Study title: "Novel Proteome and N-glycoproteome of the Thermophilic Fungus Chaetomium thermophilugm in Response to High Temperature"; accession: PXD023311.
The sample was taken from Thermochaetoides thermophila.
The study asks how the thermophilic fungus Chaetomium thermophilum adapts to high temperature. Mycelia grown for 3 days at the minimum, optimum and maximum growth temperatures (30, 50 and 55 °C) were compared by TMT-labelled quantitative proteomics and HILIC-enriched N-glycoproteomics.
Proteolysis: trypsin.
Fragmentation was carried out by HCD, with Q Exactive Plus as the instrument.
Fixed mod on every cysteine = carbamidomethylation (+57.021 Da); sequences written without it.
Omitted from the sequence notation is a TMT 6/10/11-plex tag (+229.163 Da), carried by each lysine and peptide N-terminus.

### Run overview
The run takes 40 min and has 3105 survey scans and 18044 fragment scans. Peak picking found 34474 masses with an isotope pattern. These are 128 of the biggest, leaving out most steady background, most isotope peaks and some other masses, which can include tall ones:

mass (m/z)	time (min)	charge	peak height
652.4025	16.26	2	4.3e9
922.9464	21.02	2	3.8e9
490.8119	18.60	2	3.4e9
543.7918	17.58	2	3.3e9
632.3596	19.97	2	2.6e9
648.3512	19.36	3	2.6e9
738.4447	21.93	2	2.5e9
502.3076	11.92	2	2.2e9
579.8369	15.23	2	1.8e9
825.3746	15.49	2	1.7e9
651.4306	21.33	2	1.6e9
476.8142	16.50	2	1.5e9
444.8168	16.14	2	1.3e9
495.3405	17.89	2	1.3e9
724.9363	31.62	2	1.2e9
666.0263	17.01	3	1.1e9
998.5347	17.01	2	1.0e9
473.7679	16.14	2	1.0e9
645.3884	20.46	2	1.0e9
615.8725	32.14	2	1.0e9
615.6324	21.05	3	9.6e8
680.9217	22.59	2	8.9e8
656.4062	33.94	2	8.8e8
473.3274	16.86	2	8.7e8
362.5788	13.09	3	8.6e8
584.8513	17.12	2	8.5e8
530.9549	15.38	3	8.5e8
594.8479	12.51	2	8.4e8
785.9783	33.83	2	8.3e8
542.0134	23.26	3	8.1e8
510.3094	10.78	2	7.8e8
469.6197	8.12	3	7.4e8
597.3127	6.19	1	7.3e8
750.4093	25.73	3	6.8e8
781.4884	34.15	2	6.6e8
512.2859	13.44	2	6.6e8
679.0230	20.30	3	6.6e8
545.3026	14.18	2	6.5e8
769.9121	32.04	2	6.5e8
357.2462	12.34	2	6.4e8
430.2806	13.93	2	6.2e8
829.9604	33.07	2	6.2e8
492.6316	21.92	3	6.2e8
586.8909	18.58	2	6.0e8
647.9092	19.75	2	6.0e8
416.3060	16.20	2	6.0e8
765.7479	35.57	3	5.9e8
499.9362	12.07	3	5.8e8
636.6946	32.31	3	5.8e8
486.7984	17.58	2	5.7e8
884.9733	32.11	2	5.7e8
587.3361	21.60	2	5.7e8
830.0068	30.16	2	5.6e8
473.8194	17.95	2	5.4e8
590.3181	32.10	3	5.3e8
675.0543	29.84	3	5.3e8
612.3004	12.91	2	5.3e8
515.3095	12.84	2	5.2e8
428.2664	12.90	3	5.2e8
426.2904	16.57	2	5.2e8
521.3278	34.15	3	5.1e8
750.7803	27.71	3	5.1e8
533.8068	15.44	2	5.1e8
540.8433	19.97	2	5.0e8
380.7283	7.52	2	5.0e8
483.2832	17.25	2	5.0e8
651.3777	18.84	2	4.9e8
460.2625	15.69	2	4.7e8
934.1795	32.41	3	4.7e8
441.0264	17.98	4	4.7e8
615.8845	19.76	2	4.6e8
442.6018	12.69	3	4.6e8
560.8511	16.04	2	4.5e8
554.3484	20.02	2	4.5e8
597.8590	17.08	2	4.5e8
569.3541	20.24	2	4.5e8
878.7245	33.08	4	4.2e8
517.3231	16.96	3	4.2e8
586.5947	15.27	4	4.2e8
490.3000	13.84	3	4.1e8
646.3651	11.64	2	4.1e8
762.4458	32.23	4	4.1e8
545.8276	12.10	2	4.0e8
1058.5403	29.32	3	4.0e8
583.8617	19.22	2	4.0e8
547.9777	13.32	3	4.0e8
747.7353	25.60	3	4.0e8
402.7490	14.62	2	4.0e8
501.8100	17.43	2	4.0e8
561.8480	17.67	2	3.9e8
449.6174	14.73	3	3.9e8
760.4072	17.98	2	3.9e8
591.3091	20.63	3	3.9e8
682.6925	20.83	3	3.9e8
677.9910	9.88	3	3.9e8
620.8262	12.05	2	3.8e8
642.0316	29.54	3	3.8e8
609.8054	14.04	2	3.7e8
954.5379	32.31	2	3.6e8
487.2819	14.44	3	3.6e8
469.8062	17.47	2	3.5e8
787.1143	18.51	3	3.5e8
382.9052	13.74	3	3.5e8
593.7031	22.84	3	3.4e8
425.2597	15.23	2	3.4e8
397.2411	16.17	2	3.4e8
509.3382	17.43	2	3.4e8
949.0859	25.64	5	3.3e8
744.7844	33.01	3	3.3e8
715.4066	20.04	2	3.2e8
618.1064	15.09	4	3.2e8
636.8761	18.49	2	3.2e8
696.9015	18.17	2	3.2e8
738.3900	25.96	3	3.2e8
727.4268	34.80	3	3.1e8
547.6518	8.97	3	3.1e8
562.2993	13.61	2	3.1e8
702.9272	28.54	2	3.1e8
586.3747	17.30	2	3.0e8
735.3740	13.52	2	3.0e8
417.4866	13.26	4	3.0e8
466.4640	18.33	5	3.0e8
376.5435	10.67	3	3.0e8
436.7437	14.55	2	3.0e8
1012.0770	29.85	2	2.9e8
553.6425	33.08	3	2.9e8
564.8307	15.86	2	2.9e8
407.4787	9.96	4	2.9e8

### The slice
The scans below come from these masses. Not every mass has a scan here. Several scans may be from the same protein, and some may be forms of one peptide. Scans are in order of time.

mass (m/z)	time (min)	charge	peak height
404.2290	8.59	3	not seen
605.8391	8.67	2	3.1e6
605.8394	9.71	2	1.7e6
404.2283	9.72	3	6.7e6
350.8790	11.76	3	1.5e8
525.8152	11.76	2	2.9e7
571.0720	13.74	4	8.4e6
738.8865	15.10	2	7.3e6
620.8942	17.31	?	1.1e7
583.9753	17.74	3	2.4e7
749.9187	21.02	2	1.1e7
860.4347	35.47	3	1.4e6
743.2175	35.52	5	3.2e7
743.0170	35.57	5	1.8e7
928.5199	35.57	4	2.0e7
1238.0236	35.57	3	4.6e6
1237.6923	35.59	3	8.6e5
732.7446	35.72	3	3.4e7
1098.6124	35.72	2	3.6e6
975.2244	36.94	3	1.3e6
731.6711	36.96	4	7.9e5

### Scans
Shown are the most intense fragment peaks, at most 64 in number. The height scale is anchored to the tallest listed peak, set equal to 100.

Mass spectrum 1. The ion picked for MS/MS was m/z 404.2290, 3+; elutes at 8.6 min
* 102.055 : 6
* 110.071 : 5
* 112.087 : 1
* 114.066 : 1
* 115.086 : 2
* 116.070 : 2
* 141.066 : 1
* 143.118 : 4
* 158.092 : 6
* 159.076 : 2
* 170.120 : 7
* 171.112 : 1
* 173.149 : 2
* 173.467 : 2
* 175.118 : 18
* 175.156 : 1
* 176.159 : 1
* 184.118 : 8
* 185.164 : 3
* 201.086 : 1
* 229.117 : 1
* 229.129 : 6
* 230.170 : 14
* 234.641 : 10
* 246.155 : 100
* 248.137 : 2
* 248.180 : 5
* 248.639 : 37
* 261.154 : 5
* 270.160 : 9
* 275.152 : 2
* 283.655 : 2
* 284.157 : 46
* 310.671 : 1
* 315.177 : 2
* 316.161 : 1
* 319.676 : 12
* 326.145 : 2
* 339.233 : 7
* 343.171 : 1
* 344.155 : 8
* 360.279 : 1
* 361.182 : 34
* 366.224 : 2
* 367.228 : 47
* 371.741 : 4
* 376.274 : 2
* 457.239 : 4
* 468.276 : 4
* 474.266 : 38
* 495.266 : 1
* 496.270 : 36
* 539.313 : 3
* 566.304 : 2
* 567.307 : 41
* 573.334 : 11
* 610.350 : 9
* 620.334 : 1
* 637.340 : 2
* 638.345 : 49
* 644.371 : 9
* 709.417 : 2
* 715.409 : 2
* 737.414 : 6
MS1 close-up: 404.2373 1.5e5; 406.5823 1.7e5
Peak identities: {"y2": 246.155, "b4": 638.345, "b1": 367.228, "b3²⁺": 284.157, "b3": 567.307, "y4": 474.266, "b2²⁺": 248.639, "b2": 496.270, "y3": 361.182, "y1": 175.118, "whole tag": 230.170, "b4²⁺": 319.676, "y5": 573.334, "a4": 610.350, "y6": 644.371, "b1²⁺": 184.118, "y3-NH3": 344.155, "a1": 339.233, "b5": 737.414, "y1-NH3": 158.092, "imm E": 102.055, "y2-NH3": 229.129, "imm H": 110.071, "y4-NH3": 457.239, "internal AV-CO": 143.118, "a2": 468.276, "a3": 539.313, "a5": 709.417, "y7": 715.409, "b3-H2O²⁺": 275.152, "internal EA": 201.086, "y3-H2O": 343.171, "imm R-NH3": 112.087, "internal AV": 171.112, "internal LN(+0.98)": 229.117, "b4-H2O²⁺": 310.671, "b4-H2O": 620.334}
Candidate peptides:
1. HEAAVLN(+0.98)AR | confident
Source protein: NADH-ubiquinone oxidoreductase 78 kDa subunit, mitochondrial (CTHT_0005960, G0RYA1, Chaetomium thermophilum)

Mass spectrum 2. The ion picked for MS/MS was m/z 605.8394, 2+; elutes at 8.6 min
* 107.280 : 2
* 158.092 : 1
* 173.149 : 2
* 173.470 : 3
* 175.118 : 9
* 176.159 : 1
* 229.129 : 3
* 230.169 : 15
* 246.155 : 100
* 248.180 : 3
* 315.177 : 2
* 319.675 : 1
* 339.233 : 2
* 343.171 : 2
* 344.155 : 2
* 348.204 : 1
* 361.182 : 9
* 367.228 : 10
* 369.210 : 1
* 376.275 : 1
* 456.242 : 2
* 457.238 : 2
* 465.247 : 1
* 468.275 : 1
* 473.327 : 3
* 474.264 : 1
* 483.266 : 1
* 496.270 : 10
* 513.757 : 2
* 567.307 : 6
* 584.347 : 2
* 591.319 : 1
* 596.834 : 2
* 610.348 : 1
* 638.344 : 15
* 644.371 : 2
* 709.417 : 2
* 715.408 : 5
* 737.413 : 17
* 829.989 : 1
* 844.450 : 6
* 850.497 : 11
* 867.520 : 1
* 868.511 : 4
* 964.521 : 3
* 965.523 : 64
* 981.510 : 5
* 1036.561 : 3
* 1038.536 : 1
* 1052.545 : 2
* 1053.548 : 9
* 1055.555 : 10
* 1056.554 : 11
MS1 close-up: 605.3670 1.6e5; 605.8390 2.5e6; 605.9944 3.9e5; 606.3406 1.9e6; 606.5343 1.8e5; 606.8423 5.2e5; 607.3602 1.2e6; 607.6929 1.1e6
Same neutral mass as scan 1, at another charge and at about the same time. Recurring here: scan 1's b4²⁺, b5, y1, y2, y3, y4, y6 and y7.
Peak identities: {"y2": 246.155, "b7": 965.523, "b5": 737.413, "whole tag": 230.169, "b4": 638.344, "b6": 850.497, "b2": 496.270, "b1": 367.228, "y1": 175.118, "y3": 361.182, "y8": 844.450, "b3": 567.307, "y7": 715.408, "b8": 1036.561, "y2-NH3": 229.129, "a1": 339.233, "y3-NH3": 344.155, "prec-H2O²⁺": 596.834, "y3-H2O": 343.171, "a5": 709.417, "y4-NH3": 457.238, "y6": 644.371, "y1-NH3": 158.092, "b4²⁺": 319.675, "b7²⁺": 483.266, "b5²⁺": 369.210, "a2": 468.275, "a4": 610.348, "y4": 474.264}
Candidate peptides:
1. HEAAVLN(+0.98)AR | confident
Source protein: NADH-ubiquinone oxidoreductase 78 kDa subunit, mitochondrial (CTHT_0005960, G0RYA1, Chaetomium thermophilum)

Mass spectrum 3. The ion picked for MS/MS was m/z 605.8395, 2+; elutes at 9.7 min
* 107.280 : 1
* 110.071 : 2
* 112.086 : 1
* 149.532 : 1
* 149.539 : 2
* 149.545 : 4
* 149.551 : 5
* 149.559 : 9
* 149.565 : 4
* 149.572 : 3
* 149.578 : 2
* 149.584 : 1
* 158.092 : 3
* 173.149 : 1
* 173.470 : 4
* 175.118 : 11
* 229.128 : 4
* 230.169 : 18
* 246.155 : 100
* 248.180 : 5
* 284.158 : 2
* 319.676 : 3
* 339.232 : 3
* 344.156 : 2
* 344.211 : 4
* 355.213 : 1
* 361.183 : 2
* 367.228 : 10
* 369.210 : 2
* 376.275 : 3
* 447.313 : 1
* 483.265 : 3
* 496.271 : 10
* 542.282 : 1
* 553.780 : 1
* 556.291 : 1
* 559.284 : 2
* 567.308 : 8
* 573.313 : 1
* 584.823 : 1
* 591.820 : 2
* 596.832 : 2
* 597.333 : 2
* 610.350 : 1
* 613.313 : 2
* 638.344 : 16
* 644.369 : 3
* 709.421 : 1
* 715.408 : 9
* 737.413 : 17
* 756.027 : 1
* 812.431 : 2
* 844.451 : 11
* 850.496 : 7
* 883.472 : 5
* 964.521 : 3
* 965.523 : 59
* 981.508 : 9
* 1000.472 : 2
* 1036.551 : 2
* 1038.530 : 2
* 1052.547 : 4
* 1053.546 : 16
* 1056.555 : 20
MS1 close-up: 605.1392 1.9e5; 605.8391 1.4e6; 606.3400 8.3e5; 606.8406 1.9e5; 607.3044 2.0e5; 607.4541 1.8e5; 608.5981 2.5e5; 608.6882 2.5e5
Same precursor as scan 2. Recurring here: that scan's b7²⁺, b8, y1, y2, y3, y6, y7 and y8.
Peak identities: {"y2": 246.155, "b7": 965.523, "whole tag": 230.169, "b5": 737.413, "b4": 638.344, "y8": 844.451, "y1": 175.118, "b1": 367.228, "b2": 496.271, "y7": 715.408, "b3": 567.308, "b6": 850.496, "y2-NH3": 229.128, "a1": 339.232, "y1-NH3": 158.092, "b7²⁺": 483.265, "b4²⁺": 319.676, "y6": 644.369, "b8": 1036.551, "prec-H2O²⁺ M+1": 597.333, "b5²⁺": 369.210, "y3-NH3": 344.156, "imm H": 110.071, "y3": 361.183, "prec-H2O²⁺": 596.832, "a5": 709.421, "imm R-NH3": 112.086, "a4": 610.350}
Candidate peptides:
1. HEAAVLN(+0.98)AR | confident
Source protein: NADH-ubiquinone oxidoreductase 78 kDa subunit, mitochondrial (CTHT_0005960, G0RYA1, Chaetomium thermophilum)

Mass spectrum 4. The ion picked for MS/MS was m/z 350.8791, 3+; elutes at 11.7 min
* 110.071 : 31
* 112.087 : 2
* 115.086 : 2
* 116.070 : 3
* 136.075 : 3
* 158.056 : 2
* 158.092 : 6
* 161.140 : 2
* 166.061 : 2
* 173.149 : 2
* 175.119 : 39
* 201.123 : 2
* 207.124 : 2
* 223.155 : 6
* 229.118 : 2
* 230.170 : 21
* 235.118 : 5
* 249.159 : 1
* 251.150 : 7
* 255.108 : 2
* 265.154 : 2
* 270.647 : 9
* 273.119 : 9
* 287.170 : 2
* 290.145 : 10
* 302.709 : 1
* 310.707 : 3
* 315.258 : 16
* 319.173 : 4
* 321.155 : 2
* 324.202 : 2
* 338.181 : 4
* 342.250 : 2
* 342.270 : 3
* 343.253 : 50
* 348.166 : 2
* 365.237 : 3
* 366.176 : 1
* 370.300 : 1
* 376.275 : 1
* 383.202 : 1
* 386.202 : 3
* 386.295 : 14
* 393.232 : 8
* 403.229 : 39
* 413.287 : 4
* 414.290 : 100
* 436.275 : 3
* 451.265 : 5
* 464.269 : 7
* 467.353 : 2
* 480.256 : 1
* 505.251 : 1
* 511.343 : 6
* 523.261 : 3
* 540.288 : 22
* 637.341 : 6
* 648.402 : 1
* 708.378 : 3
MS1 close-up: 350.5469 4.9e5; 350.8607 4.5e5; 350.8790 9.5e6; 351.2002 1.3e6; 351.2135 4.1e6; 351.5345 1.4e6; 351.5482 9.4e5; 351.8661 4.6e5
Peak identities: {"b2": 414.290, "b1": 343.253, "y1": 175.119, "y3": 403.229, "imm H": 110.071, "y4": 540.288, "whole tag": 230.170, "a1": 315.258, "a2": 386.295, "y2": 290.145, "y2-NH3": 273.119, "y4²⁺": 270.647, "internal HL": 251.150, "y5": 637.341, "internal HL-CO": 223.155, "y1-NH3": 158.092, "b3": 511.343, "internal PH": 235.118, "y5²⁺": 319.173, "y3-NH3": 386.202, "y4-NH3": 523.261, "y6": 708.378, "imm R-NH3": 112.087, "internal LD": 229.118, "internal PH-CO": 207.124, "internal LD-CO": 201.123, "internal HLD": 366.176, "b4": 648.402}
Candidate peptides:
1. LAPHLDR | confident
Source protein: Eukaryotic translation initiation factor 3 subunit E (INT6, G0S383, Chaetomium thermophilum)

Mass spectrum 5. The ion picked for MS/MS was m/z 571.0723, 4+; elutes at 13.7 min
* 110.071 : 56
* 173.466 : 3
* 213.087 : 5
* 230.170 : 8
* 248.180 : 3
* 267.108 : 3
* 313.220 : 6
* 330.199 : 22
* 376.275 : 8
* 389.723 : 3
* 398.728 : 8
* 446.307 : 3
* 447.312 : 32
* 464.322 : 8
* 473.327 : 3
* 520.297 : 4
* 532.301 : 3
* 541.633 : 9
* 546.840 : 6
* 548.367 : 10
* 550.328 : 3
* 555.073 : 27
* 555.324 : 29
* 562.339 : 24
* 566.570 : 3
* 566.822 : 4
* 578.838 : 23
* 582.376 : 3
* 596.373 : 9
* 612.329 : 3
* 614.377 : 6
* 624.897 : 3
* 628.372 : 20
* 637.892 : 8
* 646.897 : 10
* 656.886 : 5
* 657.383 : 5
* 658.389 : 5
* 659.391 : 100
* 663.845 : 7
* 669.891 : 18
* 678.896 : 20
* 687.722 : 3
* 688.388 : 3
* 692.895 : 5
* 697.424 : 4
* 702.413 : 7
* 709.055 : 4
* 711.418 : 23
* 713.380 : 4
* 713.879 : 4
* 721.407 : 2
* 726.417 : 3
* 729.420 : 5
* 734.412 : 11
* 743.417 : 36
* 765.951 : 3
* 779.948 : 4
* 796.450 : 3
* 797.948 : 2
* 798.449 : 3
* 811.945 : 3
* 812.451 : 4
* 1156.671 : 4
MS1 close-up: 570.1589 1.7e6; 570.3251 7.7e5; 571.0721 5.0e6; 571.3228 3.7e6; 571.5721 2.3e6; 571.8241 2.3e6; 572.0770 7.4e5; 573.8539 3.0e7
Peak identities: {"y4": 659.391, "imm H": 110.071, "b12²⁺": 743.417, "y2": 447.312, "prec-CH4SO⁴⁺ M+1": 555.324, "prec-CH4SO⁴⁺": 555.073, "y3": 562.339, "b9²⁺": 578.838, "y4²⁺": 330.199, "b11²⁺": 678.896, "b10²⁺": 628.372, "b11-H2O²⁺": 669.891, "b12-H2O²⁺": 734.412, "b13³⁺": 541.633, "y5²⁺": 398.728, "y1": 376.275, "whole tag": 230.170, "y11²⁺": 663.845, "internal PD": 213.087, "y12²⁺ M+1": 713.879, "y12²⁺": 713.380, "b13²⁺ M+1": 812.451, "prec-NH3⁴⁺": 566.822, "b9": 1156.671, "y5": 796.450, "y5-H2O²⁺": 389.723, "b15³⁺": 612.329, "internal EH": 267.108, "b8²⁺": 550.328, "b13²⁺": 811.945, "b4-NH3": 726.417, "prec-H2O⁴⁺": 566.570}
Candidate peptides:
1. RPM(+15.99)IIVGSGVTEHPDAK | confident
Source protein: NADH-ubiquinone oxidoreductase 78 kDa subunit, mitochondrial (CTHT_0005960, G0RYA1, Chaetomium thermophilum)

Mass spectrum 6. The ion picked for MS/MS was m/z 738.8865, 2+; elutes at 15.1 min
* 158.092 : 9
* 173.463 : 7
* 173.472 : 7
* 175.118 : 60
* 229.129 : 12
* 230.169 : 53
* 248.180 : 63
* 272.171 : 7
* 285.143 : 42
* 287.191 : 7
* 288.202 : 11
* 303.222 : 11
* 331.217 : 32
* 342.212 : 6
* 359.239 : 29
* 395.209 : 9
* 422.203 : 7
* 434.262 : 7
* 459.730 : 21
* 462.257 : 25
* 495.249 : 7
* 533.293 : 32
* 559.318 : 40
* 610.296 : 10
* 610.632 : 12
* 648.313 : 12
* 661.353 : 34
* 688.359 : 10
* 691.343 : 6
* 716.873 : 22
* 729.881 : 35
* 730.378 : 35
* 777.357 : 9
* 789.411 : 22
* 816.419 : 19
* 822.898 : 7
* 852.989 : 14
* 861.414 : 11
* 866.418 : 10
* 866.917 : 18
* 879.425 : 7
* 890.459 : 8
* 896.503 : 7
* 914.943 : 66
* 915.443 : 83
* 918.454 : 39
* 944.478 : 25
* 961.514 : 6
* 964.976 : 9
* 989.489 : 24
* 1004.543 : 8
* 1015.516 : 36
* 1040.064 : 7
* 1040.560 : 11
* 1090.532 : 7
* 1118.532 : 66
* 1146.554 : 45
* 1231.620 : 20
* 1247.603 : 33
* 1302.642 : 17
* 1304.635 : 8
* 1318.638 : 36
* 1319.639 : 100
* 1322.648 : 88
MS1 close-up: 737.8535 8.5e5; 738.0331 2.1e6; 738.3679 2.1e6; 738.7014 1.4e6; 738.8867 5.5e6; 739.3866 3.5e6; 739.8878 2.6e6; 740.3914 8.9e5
Peak identities: {"b8": 1118.532, "y1": 175.118, "whole tag": 230.169, "y10": 1146.554, "y5": 559.318, "b6": 918.454, "y9": 1015.516, "prec-NH3²⁺": 730.378, "prec-H2O²⁺": 729.881, "b4": 661.353, "b3": 533.293, "b1": 331.217, "y3": 359.239, "y8": 944.478, "b2": 462.257, "b7": 989.489, "b5": 789.411, "b9": 1231.620, "y7": 816.419, "b10": 1302.642, "y2-NH3": 229.129, "a1": 303.222, "y6": 688.359, "y1-NH3": 158.092, "a6": 890.459, "a8": 1090.532, "a2": 434.262, "y3-NH3": 342.212}
Candidate peptides:
1. TMAQQEAELAR | confident
Source protein: Mediator of RNA polymerase II transcription subunit 9 (MED9, G0S292, Chaetomium thermophilum)

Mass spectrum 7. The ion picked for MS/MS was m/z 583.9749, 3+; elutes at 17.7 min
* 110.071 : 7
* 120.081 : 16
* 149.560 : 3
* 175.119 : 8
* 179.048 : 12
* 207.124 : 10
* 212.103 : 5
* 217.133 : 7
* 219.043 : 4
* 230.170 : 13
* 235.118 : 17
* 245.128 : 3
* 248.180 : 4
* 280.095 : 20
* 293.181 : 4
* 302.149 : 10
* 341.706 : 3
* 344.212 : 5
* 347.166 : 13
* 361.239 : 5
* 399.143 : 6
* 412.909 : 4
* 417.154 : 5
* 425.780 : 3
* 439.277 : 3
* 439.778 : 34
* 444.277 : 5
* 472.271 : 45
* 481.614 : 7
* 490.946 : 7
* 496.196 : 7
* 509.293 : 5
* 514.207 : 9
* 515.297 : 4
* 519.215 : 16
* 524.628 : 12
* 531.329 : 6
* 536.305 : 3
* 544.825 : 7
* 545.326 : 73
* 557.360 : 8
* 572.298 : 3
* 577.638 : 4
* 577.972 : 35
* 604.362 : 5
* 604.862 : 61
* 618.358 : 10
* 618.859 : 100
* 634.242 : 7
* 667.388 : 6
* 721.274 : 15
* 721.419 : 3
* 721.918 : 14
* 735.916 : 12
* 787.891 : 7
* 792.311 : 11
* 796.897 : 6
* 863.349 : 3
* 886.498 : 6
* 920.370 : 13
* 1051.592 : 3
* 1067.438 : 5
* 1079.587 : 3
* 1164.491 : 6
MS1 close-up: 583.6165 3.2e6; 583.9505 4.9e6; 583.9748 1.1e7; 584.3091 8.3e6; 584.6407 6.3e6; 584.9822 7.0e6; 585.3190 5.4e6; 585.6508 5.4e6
Peak identities: {"b7²⁺": 618.859, "b6²⁺": 545.326, "prec-H2O³⁺": 577.972, "b4²⁺": 439.778, "y2": 280.095, "internal PH": 235.118, "imm F": 120.081, "whole tag": 230.170, "y1": 179.048, "b9²⁺": 735.916, "internal PH-CO": 207.124, "y4": 514.207, "internal FP-CO": 217.133, "y4-H2O": 496.196, "imm H": 110.071, "b8²⁺": 667.388, "y3-H2O": 399.143, "internal PN": 212.103, "y3": 417.154, "internal FP": 245.128}
Candidate peptides:
1. FSGKPNFPHTC | confident
Source protein: Lactoylglutathione lyase (CTHT_0043200, G0SAR3, Chaetomium thermophilum)

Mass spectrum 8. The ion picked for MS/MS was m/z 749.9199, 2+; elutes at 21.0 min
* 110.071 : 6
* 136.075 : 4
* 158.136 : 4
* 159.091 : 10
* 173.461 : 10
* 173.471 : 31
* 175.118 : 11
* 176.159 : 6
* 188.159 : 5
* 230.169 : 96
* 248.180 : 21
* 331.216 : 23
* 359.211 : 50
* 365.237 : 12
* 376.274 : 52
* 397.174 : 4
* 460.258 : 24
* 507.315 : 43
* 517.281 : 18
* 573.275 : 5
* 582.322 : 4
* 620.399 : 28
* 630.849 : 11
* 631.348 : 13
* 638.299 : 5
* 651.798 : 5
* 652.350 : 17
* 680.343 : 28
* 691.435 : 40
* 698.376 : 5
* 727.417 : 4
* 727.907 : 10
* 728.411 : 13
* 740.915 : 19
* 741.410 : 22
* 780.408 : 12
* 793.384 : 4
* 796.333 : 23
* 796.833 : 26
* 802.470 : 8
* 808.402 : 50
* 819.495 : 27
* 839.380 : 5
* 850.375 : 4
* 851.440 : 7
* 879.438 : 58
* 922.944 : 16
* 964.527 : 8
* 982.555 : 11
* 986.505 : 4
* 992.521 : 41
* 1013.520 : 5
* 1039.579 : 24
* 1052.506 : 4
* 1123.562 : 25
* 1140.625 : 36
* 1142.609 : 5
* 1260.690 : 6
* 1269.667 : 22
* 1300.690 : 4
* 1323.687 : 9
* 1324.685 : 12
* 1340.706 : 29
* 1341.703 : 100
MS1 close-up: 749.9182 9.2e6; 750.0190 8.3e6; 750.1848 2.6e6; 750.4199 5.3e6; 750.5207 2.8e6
Peak identities: {"whole tag": 230.169, "b6": 879.438, "y1": 376.274, "b5": 808.402, "b1": 359.211, "y2": 507.315, "b7": 992.521, "y4": 691.435, "y8": 1140.625, "y3": 620.399, "b4": 680.343, "y5": 819.495, "b8": 1123.562, "y7": 1039.579, "b2": 460.258, "a1": 331.216, "prec-NH3²⁺": 741.410, "prec-H2O²⁺": 740.915, "b3": 517.281, "a4": 652.350, "a5": 780.408, "y6": 982.555, "a7": 964.527, "y5-NH3": 802.470, "a6": 851.440, "imm Y": 136.075}
Candidate peptides:
1. ETGYQALMK | confident
Source protein: Putative ER to golgi transport protein (CTHT_0017030, G0S2F3, Chaetomium thermophilum)

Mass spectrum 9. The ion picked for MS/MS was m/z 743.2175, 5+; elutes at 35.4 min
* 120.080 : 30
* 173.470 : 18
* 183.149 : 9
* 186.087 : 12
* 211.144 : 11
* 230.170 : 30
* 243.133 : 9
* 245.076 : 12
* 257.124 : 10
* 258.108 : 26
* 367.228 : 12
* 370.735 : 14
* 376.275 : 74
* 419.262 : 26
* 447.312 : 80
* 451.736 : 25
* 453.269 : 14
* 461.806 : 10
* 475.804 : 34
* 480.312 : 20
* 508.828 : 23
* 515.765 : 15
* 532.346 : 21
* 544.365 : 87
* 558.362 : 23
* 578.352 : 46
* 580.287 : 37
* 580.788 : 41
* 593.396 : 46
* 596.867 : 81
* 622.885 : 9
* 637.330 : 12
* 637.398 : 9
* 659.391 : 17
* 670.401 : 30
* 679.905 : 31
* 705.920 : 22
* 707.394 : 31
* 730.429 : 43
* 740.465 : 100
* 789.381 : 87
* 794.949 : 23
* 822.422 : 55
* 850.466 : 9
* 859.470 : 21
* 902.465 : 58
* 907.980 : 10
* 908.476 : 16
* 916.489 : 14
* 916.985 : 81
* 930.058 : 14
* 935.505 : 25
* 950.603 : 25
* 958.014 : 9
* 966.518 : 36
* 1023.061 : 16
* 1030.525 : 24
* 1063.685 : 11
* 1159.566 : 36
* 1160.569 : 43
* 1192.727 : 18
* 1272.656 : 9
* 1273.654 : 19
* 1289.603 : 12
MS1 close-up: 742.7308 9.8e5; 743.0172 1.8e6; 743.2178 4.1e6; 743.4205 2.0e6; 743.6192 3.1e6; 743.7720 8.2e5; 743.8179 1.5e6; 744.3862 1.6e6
Peak identities: {"b4": 740.465, "y3": 544.365, "b8²⁺": 596.867, "y12²⁺": 916.985, "y2": 447.312, "y1": 376.275, "b3": 593.396, "y9²⁺": 730.429, "y13²⁺": 966.518, "b6²⁺": 475.804, "y8²⁺": 679.905, "whole tag": 230.170, "b9²⁺": 670.401, "imm F": 120.080, "b5²⁺": 419.262, "b6": 950.603, "y10²⁺": 794.949, "y5²⁺": 508.828, "y6²⁺": 558.362, "b10²⁺": 705.920, "y11²⁺": 859.470, "b7²⁺": 532.346, "b2": 480.312, "b8": 1192.727, "y4": 659.391, "y12-NH3²⁺": 908.476, "y14²⁺": 1023.061, "internal PLLE": 453.269, "b4²⁺": 370.735, "internal DE": 245.076, "b1": 367.228, "internal GQ": 186.087, "b7": 1063.685, "internal PL": 211.144, "internal AGQ": 257.124, "y12-H2O²⁺": 907.980, "internal PL-CO": 183.149, "y11-H2O²⁺": 850.466, "y7²⁺": 622.885, "internal LE": 243.133}
Candidate peptides:
1. HLLFPLLEFAAGQLVDEETNEVKDPAK as its M+1 isotope | confident
Source protein: Eukaryotic translation initiation factor 3 subunit E (INT6, G0S383, Chaetomium thermophilum)

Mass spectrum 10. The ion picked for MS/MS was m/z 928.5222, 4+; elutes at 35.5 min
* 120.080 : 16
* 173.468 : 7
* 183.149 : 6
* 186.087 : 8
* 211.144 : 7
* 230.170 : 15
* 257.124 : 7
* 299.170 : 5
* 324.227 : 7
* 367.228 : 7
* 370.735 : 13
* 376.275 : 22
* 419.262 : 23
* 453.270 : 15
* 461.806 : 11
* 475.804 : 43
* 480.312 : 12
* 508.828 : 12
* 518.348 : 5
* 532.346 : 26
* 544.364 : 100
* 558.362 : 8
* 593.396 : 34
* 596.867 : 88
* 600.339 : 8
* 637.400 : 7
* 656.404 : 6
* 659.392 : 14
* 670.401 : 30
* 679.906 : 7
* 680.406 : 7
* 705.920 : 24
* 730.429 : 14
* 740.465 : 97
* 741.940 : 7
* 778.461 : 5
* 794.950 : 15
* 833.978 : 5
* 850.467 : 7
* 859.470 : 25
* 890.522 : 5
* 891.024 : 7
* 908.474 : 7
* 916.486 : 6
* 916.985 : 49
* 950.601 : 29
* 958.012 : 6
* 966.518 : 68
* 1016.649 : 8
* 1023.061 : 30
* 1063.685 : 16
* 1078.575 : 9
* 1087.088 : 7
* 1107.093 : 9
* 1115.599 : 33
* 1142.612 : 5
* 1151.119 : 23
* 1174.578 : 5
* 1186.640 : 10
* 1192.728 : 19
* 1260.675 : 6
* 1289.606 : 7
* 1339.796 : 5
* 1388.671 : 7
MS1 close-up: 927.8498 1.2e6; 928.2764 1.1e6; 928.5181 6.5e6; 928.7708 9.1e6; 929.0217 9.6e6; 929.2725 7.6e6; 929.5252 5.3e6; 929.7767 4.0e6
Peak identities: {"y3": 544.364, "b4": 740.465, "b8²⁺": 596.867, "y13²⁺": 966.518, "y12²⁺": 916.985, "b6²⁺": 475.804, "b3": 593.396, "y16²⁺": 1115.599, "b9²⁺": 670.401, "y14²⁺": 1023.061, "b6": 950.601, "b7²⁺": 532.346, "y11²⁺": 859.470, "b10²⁺": 705.920, "b5²⁺": 419.262, "y17²⁺": 1151.119, "y1": 376.275, "b8": 1192.728, "b7": 1063.685, "imm F": 120.080, "whole tag": 230.170, "internal PLLE": 453.270, "y10²⁺": 794.950, "y4": 659.392, "y9²⁺": 730.429, "b4²⁺": 370.735, "b2": 480.312, "y5²⁺": 508.828, "y18²⁺": 1186.640, "y16-NH3²⁺": 1107.093, "y15-NH3²⁺": 1078.575, "internal PLLEF": 600.339, "y6²⁺": 558.362, "y5": 1016.649, "internal GQ": 186.087, "b1": 367.228, "y8²⁺ M+1": 680.406, "b14²⁺ M+1": 891.024, "y8²⁺": 679.906, "y12-NH3²⁺": 908.474, "y11-H2O²⁺": 850.467, "y15²⁺": 1087.088, "internal AGQ": 257.124, "internal PLL": 324.227, "internal PL": 211.144, "internal PL-CO": 183.149, "y13-NH3²⁺": 958.012, "y17-NH3²⁺": 1142.612, "b14²⁺": 890.522, "b13²⁺": 833.978, "b9": 1339.796, "internal GQL": 299.170}
Candidate peptides:
1. HLLFPLLEFAAGQLVDEETNEVKDPAK | confident
Source protein: Eukaryotic translation initiation factor 3 subunit E (INT6, G0S383, Chaetomium thermophilum)

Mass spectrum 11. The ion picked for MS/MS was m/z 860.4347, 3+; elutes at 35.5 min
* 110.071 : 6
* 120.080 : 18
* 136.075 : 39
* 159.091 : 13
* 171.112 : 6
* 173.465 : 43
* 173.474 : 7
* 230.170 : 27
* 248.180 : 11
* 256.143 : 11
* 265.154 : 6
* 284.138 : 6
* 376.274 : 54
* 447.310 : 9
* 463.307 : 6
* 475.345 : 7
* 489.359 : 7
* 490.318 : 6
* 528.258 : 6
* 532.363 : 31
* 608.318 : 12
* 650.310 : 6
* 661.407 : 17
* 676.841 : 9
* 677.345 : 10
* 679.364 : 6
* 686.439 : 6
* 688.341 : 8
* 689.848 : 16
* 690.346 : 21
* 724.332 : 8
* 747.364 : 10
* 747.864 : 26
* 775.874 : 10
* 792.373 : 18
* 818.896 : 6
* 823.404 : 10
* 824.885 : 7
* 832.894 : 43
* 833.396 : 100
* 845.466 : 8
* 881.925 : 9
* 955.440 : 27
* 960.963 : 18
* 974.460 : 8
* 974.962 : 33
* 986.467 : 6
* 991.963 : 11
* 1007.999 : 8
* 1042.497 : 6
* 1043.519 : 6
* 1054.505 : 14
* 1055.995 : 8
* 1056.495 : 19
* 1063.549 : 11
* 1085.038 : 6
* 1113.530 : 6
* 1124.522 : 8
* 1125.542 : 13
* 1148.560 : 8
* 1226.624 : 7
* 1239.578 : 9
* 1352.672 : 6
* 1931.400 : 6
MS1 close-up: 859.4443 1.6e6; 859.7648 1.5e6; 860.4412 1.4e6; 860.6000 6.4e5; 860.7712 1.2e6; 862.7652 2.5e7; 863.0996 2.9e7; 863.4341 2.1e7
Peak identities: {"y1": 376.274, "imm Y": 136.075, "y3": 532.363, "whole tag": 230.170, "b6": 955.440, "b5": 792.373, "y4": 661.407, "b7": 1054.505, "b8": 1125.542, "b4": 677.345, "b9": 1239.578, "y2": 475.345, "y8": 1226.624, "b10": 1352.672}
Candidate peptides:
1. TNMTDYVANLYCELEGVK as its M+1 isotope | confident
Source protein: Eukaryotic translation initiation factor 3 subunit E (INT6, G0S383, Chaetomium thermophilum)

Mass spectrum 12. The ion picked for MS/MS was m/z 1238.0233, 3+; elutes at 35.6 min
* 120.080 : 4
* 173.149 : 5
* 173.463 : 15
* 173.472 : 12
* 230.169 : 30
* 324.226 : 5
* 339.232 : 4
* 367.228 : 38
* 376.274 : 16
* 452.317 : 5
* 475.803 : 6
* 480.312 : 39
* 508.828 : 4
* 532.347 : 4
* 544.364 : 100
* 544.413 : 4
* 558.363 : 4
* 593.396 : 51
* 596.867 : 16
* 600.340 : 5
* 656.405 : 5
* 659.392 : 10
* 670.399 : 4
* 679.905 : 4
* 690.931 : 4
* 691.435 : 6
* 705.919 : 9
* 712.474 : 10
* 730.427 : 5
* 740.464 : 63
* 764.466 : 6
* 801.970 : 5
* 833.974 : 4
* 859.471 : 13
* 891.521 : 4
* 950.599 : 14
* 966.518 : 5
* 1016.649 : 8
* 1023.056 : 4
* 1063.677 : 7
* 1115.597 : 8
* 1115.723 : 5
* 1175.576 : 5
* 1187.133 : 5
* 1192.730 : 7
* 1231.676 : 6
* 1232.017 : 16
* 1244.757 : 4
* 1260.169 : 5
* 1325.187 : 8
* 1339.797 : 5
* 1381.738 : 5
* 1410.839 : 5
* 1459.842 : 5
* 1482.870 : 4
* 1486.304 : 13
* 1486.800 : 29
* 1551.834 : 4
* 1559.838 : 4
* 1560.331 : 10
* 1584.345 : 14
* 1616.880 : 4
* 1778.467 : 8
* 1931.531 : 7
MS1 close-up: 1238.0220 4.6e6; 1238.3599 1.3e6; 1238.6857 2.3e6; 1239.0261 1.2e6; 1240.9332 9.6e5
Peak identities: {"y3": 544.364, "b4": 740.464, "b3": 593.396, "b2": 480.312, "b1": 367.228, "whole tag": 230.169, "y23²⁺ M+1": 1486.800, "prec-NH3³⁺": 1232.017, "y1": 376.274, "b8²⁺": 596.867, "b6": 950.599, "b24²⁺": 1584.345, "y11²⁺": 859.471, "y23²⁺": 1486.304, "y4": 659.392, "y24²⁺ M+1": 1560.331, "a4": 712.474, "b10²⁺": 705.919, "y5": 1016.649, "y16²⁺": 1115.597, "b7": 1063.677, "b8": 1192.730, "b6²⁺": 475.803, "prec-H2O³⁺": 1231.676, "y19²⁺": 1260.169, "b9": 1339.797, "internal PLLEF": 600.340, "y13²⁺": 966.518, "a2": 452.317, "y9²⁺": 730.427, "internal PLL": 324.226, "b10": 1410.839, "y9": 1459.842, "y6": 1115.723, "imm F": 120.080, "a1": 339.232, "y6²⁺": 558.363, "b13²⁺": 833.974, "y7": 1244.757, "b9²⁺": 670.399, "y5²⁺": 508.828, "y24²⁺": 1559.838, "y14²⁺": 1023.056, "b7²⁺": 532.347, "y8²⁺": 679.905}
Candidate peptides:
1. HLLFPLLEFAAGQLVDEETNEVKDPAK as its M+1 isotope | confident
Source protein: Eukaryotic translation initiation factor 3 subunit E (INT6, G0S383, Chaetomium thermophilum)

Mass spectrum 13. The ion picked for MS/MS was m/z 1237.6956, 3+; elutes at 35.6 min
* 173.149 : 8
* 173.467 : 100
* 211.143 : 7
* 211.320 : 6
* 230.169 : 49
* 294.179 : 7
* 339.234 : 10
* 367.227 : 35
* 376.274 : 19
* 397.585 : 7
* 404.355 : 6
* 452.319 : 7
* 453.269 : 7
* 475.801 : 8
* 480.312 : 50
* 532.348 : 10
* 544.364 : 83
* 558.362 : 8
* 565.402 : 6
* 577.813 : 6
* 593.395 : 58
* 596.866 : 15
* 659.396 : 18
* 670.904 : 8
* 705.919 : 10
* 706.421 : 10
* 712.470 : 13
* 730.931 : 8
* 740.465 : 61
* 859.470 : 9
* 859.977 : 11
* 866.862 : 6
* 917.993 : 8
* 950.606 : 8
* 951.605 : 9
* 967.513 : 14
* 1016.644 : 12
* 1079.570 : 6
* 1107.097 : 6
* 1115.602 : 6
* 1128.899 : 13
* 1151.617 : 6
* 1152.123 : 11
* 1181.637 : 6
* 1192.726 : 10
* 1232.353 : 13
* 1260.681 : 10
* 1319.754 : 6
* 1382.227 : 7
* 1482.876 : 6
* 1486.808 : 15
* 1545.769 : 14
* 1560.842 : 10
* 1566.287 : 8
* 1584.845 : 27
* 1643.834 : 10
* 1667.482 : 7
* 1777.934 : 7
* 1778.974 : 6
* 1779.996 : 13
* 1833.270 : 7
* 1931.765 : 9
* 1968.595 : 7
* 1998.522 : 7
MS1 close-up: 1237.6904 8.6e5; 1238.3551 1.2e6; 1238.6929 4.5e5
The same neutral mass as scan 10, at another charge and at about the same time. The peaks in common include that scan's b10²⁺, y1, y3, y4, y5, y6²⁺, y11²⁺ and y16²⁺.
Peak identities: {"y3": 544.364, "b4": 740.465, "b3": 593.395, "b2": 480.312, "whole tag": 230.169, "b1": 367.227, "y1": 376.274, "y4": 659.396, "b8²⁺": 596.866, "a4": 712.470, "y5": 1016.644, "y11²⁺ M+1": 859.977, "b10²⁺ M+1": 706.421, "b7²⁺": 532.348, "a1": 339.234, "b10²⁺": 705.919, "b8": 1192.726, "b6 M+1": 951.605, "y11²⁺": 859.470, "b6": 950.606, "y8-H2O²⁺": 670.904, "b6²⁺": 475.801, "y6²⁺": 558.362, "internal PL": 211.143, "a2": 452.319, "internal PLLE": 453.269, "y16²⁺": 1115.602, "y16-NH3²⁺": 1107.097, "a3": 565.402}
Candidate peptides:
1. HLLFPLLEFAAGQLVDEETNEVKDPAK | fairly confident
Source protein: Eukaryotic translation initiation factor 3 subunit E (INT6, G0S383, Chaetomium thermophilum)

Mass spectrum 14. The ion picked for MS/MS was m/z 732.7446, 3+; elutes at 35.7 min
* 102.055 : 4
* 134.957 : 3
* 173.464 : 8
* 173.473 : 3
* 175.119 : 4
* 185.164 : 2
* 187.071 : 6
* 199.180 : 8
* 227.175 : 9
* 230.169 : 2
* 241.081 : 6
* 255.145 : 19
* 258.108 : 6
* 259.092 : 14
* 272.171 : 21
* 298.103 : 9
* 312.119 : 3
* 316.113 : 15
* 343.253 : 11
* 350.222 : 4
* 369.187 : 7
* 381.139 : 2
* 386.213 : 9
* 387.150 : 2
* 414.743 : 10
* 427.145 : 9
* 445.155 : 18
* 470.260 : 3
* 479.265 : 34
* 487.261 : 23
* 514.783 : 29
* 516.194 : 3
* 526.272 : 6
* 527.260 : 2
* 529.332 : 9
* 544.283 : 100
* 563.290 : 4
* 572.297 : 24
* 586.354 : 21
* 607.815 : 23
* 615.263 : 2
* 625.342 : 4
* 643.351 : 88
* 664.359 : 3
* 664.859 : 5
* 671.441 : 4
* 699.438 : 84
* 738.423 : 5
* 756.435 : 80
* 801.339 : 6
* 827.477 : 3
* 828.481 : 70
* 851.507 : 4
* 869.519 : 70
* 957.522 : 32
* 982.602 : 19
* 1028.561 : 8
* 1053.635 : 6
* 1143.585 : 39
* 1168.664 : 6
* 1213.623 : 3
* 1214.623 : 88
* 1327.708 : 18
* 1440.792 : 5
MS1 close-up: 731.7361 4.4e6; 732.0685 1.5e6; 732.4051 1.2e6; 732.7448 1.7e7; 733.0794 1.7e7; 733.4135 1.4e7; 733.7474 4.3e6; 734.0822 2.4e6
Peak identities: {"y5": 544.283, "y6": 643.351, "b9": 1214.623, "b4": 699.438, "y7": 756.435, "y8": 869.519, "b5": 828.481, "b8": 1143.585, "b6": 957.522, "y4": 487.261, "y2": 272.171, "b3": 586.354, "y2-NH3": 255.145, "y9": 982.602, "b10": 1327.708, "internal EEAD": 445.155, "internal EAD": 316.113, "internal EE": 259.092, "b1": 343.253, "b2": 529.332, "internal IL": 227.175, "y3": 386.213, "internal EAD-H2O": 298.103, "b7": 1028.561, "internal IL-CO": 199.180, "y3-NH3": 369.187, "internal ADA": 258.108, "y11": 1168.664, "internal EE-H2O": 241.081, "y5-H2O": 526.272, "internal AD": 187.071, "y10": 1053.635, "b11": 1440.792, "y7-H2O": 738.423, "a4": 671.441, "y1": 175.119, "y8-H2O": 851.507, "imm E": 102.055, "y6-H2O": 625.342, "whole tag": 230.169, "internal EADA": 387.150, "y5-NH3": 527.260}
Candidate peptides:
1. IWGIEEADAILLVGTNPR | confident
Source protein: NADH-ubiquinone oxidoreductase 78 kDa subunit, mitochondrial (CTHT_0005960, G0RYA1, Chaetomium thermophilum)

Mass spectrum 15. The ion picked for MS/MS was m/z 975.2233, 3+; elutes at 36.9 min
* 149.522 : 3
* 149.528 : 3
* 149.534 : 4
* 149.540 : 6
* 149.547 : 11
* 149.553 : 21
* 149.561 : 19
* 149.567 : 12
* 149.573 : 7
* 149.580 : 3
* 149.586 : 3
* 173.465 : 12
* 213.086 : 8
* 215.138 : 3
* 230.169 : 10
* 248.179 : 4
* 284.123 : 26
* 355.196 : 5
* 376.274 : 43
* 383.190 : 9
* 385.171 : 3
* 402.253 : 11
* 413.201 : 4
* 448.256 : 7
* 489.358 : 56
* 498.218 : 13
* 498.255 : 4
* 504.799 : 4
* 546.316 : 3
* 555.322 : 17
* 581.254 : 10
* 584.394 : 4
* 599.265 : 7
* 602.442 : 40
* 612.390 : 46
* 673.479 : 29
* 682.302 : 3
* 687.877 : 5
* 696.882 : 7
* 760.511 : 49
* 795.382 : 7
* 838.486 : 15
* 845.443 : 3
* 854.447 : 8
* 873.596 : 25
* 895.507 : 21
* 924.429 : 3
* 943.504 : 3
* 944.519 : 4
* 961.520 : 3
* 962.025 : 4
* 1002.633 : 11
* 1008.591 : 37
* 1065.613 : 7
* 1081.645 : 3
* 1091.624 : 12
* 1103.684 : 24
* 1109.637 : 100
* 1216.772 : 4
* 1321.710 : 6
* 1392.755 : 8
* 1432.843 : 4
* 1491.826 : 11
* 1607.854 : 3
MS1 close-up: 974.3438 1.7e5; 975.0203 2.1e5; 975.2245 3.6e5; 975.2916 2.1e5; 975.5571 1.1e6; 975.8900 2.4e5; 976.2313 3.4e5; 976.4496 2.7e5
Peak identities: {"b9": 1109.637, "y2": 489.358, "y5": 760.511, "b4": 612.390, "y1": 376.274, "y3": 602.442, "b8": 1008.591, "y4": 673.479, "internal PEG": 284.123, "y6": 873.596, "y8": 1103.684, "b7": 895.507, "b6": 838.486, "internal PDAVD": 498.218, "b9-H2O": 1091.624, "y7": 1002.633, "b2": 402.253, "b13": 1491.826, "whole tag": 230.169, "internal PDAV": 383.190, "b12": 1392.755, "internal PD": 213.086, "internal PDAVDT": 599.265, "b11": 1321.710, "y9": 1216.772, "y11": 1432.843, "internal PEGLT": 498.255, "a4": 584.394, "a9": 1081.645, "internal TPDA": 385.171, "internal LT": 215.138}
Candidate peptides:
1. TAPLPEGLTPDAVDTLTELSAIIK | confident
Source protein: Mediator of RNA polymerase II transcription subunit 9 (MED9, G0S292, Chaetomium thermophilum)

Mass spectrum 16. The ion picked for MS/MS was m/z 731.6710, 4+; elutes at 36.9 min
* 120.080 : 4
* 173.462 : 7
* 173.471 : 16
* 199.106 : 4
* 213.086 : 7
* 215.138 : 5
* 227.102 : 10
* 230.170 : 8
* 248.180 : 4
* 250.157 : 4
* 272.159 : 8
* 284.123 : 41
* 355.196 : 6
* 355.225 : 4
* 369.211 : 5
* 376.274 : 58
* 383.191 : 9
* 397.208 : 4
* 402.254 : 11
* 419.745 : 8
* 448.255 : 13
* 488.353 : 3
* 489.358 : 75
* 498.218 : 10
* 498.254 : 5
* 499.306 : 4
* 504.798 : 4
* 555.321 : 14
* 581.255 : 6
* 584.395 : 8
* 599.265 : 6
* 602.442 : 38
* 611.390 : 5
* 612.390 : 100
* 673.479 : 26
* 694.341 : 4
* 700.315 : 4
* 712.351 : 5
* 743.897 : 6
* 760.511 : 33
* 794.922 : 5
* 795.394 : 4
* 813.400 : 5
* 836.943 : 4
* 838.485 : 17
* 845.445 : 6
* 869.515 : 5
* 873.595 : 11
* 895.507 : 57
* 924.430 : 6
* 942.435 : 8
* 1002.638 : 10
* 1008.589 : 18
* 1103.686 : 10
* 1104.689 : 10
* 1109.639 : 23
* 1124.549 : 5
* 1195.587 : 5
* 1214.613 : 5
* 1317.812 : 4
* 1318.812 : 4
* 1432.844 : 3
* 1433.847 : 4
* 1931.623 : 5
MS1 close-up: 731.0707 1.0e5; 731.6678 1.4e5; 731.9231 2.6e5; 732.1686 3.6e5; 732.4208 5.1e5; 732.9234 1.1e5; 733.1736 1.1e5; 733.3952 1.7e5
Same neutral mass as scan 15, at another charge and at about the same time. Recurring here: scan 15's y2, y3, y4, y5, y6, y7, y8 and y11.
Peak identities: {"b4": 612.390, "y2": 489.358, "y1": 376.274, "b7": 895.507, "internal PEG": 284.123, "y3": 602.442, "y5": 760.511, "y4": 673.479, "b9": 1109.639, "b8": 1008.589, "b6": 838.485, "y6": 873.595, "b2": 402.254, "y7": 1002.638, "y8 M+1": 1104.689, "y8": 1103.686, "internal PDAVD": 498.218, "internal PE": 227.102, "internal PDAV": 383.191, "a4": 584.395, "internal GLT": 272.159, "whole tag": 230.170, "internal PD": 213.086, "internal PDAVDT": 599.265, "internal LT": 215.138, "internal PEGLT": 498.254, "internal GLTP": 369.211, "internal LPEG": 397.208, "internal TP": 199.106, "y10 M+1": 1318.812, "y11 M+1": 1433.847, "y10": 1317.812, "b3": 499.306, "y11": 1432.844}
Candidate peptides:
1. TAPLPEGLTPDAVDTLTELSAIIK | confident
Source protein: Mediator of RNA polymerase II transcription subunit 9 (MED9, G0S292, Chaetomium thermophilum)

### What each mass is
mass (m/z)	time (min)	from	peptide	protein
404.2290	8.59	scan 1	HEAAVLN(+0.98)AR	NADH-ubiquinone oxidoreductase 78 kDa subunit, mitochondrial (G0RYA1)
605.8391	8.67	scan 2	HEAAVLN(+0.98)AR	NADH-ubiquinone oxidoreductase 78 kDa subunit, mitochondrial (G0RYA1)
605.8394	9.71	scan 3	HEAAVLN(+0.98)AR	NADH-ubiquinone oxidoreductase 78 kDa subunit, mitochondrial (G0RYA1)
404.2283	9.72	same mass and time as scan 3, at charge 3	HEAAVLN(+0.98)AR	NADH-ubiquinone oxidoreductase 78 kDa subunit, mitochondrial (G0RYA1)
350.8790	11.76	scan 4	LAPHLDR	INT6
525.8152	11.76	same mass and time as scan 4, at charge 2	LAPHLDR	INT6
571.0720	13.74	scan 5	RPM(+15.99)IIVGSGVTEHPDAK	NADH-ubiquinone oxidoreductase 78 kDa subunit, mitochondrial (G0RYA1)
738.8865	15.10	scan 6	TMAQQEAELAR	MED9
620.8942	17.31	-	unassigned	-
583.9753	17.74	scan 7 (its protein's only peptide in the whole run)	FSGKPNFPHTC	Lactoylglutathione lyase (G0SAR3) (rests on one peptide)
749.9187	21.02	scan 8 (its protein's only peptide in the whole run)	ETGYQALMK	Putative ER to golgi transport protein (G0S2F3) (rests on one peptide)
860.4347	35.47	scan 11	TNMTDYVANLYCELEGVK as its M+1 isotope	INT6
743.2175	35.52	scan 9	HLLFPLLEFAAGQLVDEETNEVKDPAK as its M+1 isotope	INT6
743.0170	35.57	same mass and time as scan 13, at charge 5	HLLFPLLEFAAGQLVDEETNEVKDPAK	INT6
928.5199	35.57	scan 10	HLLFPLLEFAAGQLVDEETNEVKDPAK	INT6
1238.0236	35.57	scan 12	HLLFPLLEFAAGQLVDEETNEVKDPAK as its M+1 isotope	INT6
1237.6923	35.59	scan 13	HLLFPLLEFAAGQLVDEETNEVKDPAK	INT6
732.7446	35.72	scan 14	IWGIEEADAILLVGTNPR	NADH-ubiquinone oxidoreductase 78 kDa subunit, mitochondrial (G0RYA1)
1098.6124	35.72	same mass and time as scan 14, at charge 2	IWGIEEADAILLVGTNPR	NADH-ubiquinone oxidoreductase 78 kDa subunit, mitochondrial (G0RYA1)
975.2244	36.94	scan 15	TAPLPEGLTPDAVDTLTELSAIIK	MED9
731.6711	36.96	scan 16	TAPLPEGLTPDAVDTLTELSAIIK	MED9

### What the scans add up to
- Scans 1, 2, 3, 5 and 14: 3 peptides of NADH-ubiquinone oxidoreductase 78 kDa subunit, mitochondrial (CTHT_0005960, G0RYA1, Chaetomium thermophilum). These scans cover residues 406-432 and 484-500 of its 750 residues.
- Scans 4, 9, 10, 11, 12 and 13: 3 peptides of Eukaryotic translation initiation factor 3 subunit E (INT6, G0S383, Chaetomium thermophilum). These scans cover residues 21-54 and 69-86 of its 446 residues.
- Scans 6, 15 and 16: 2 peptides of Mediator of RNA polymerase II transcription subunit 9 (MED9, G0S292, Chaetomium thermophilum). These scans cover residues 2-25 and 123-133 of its 179 residues.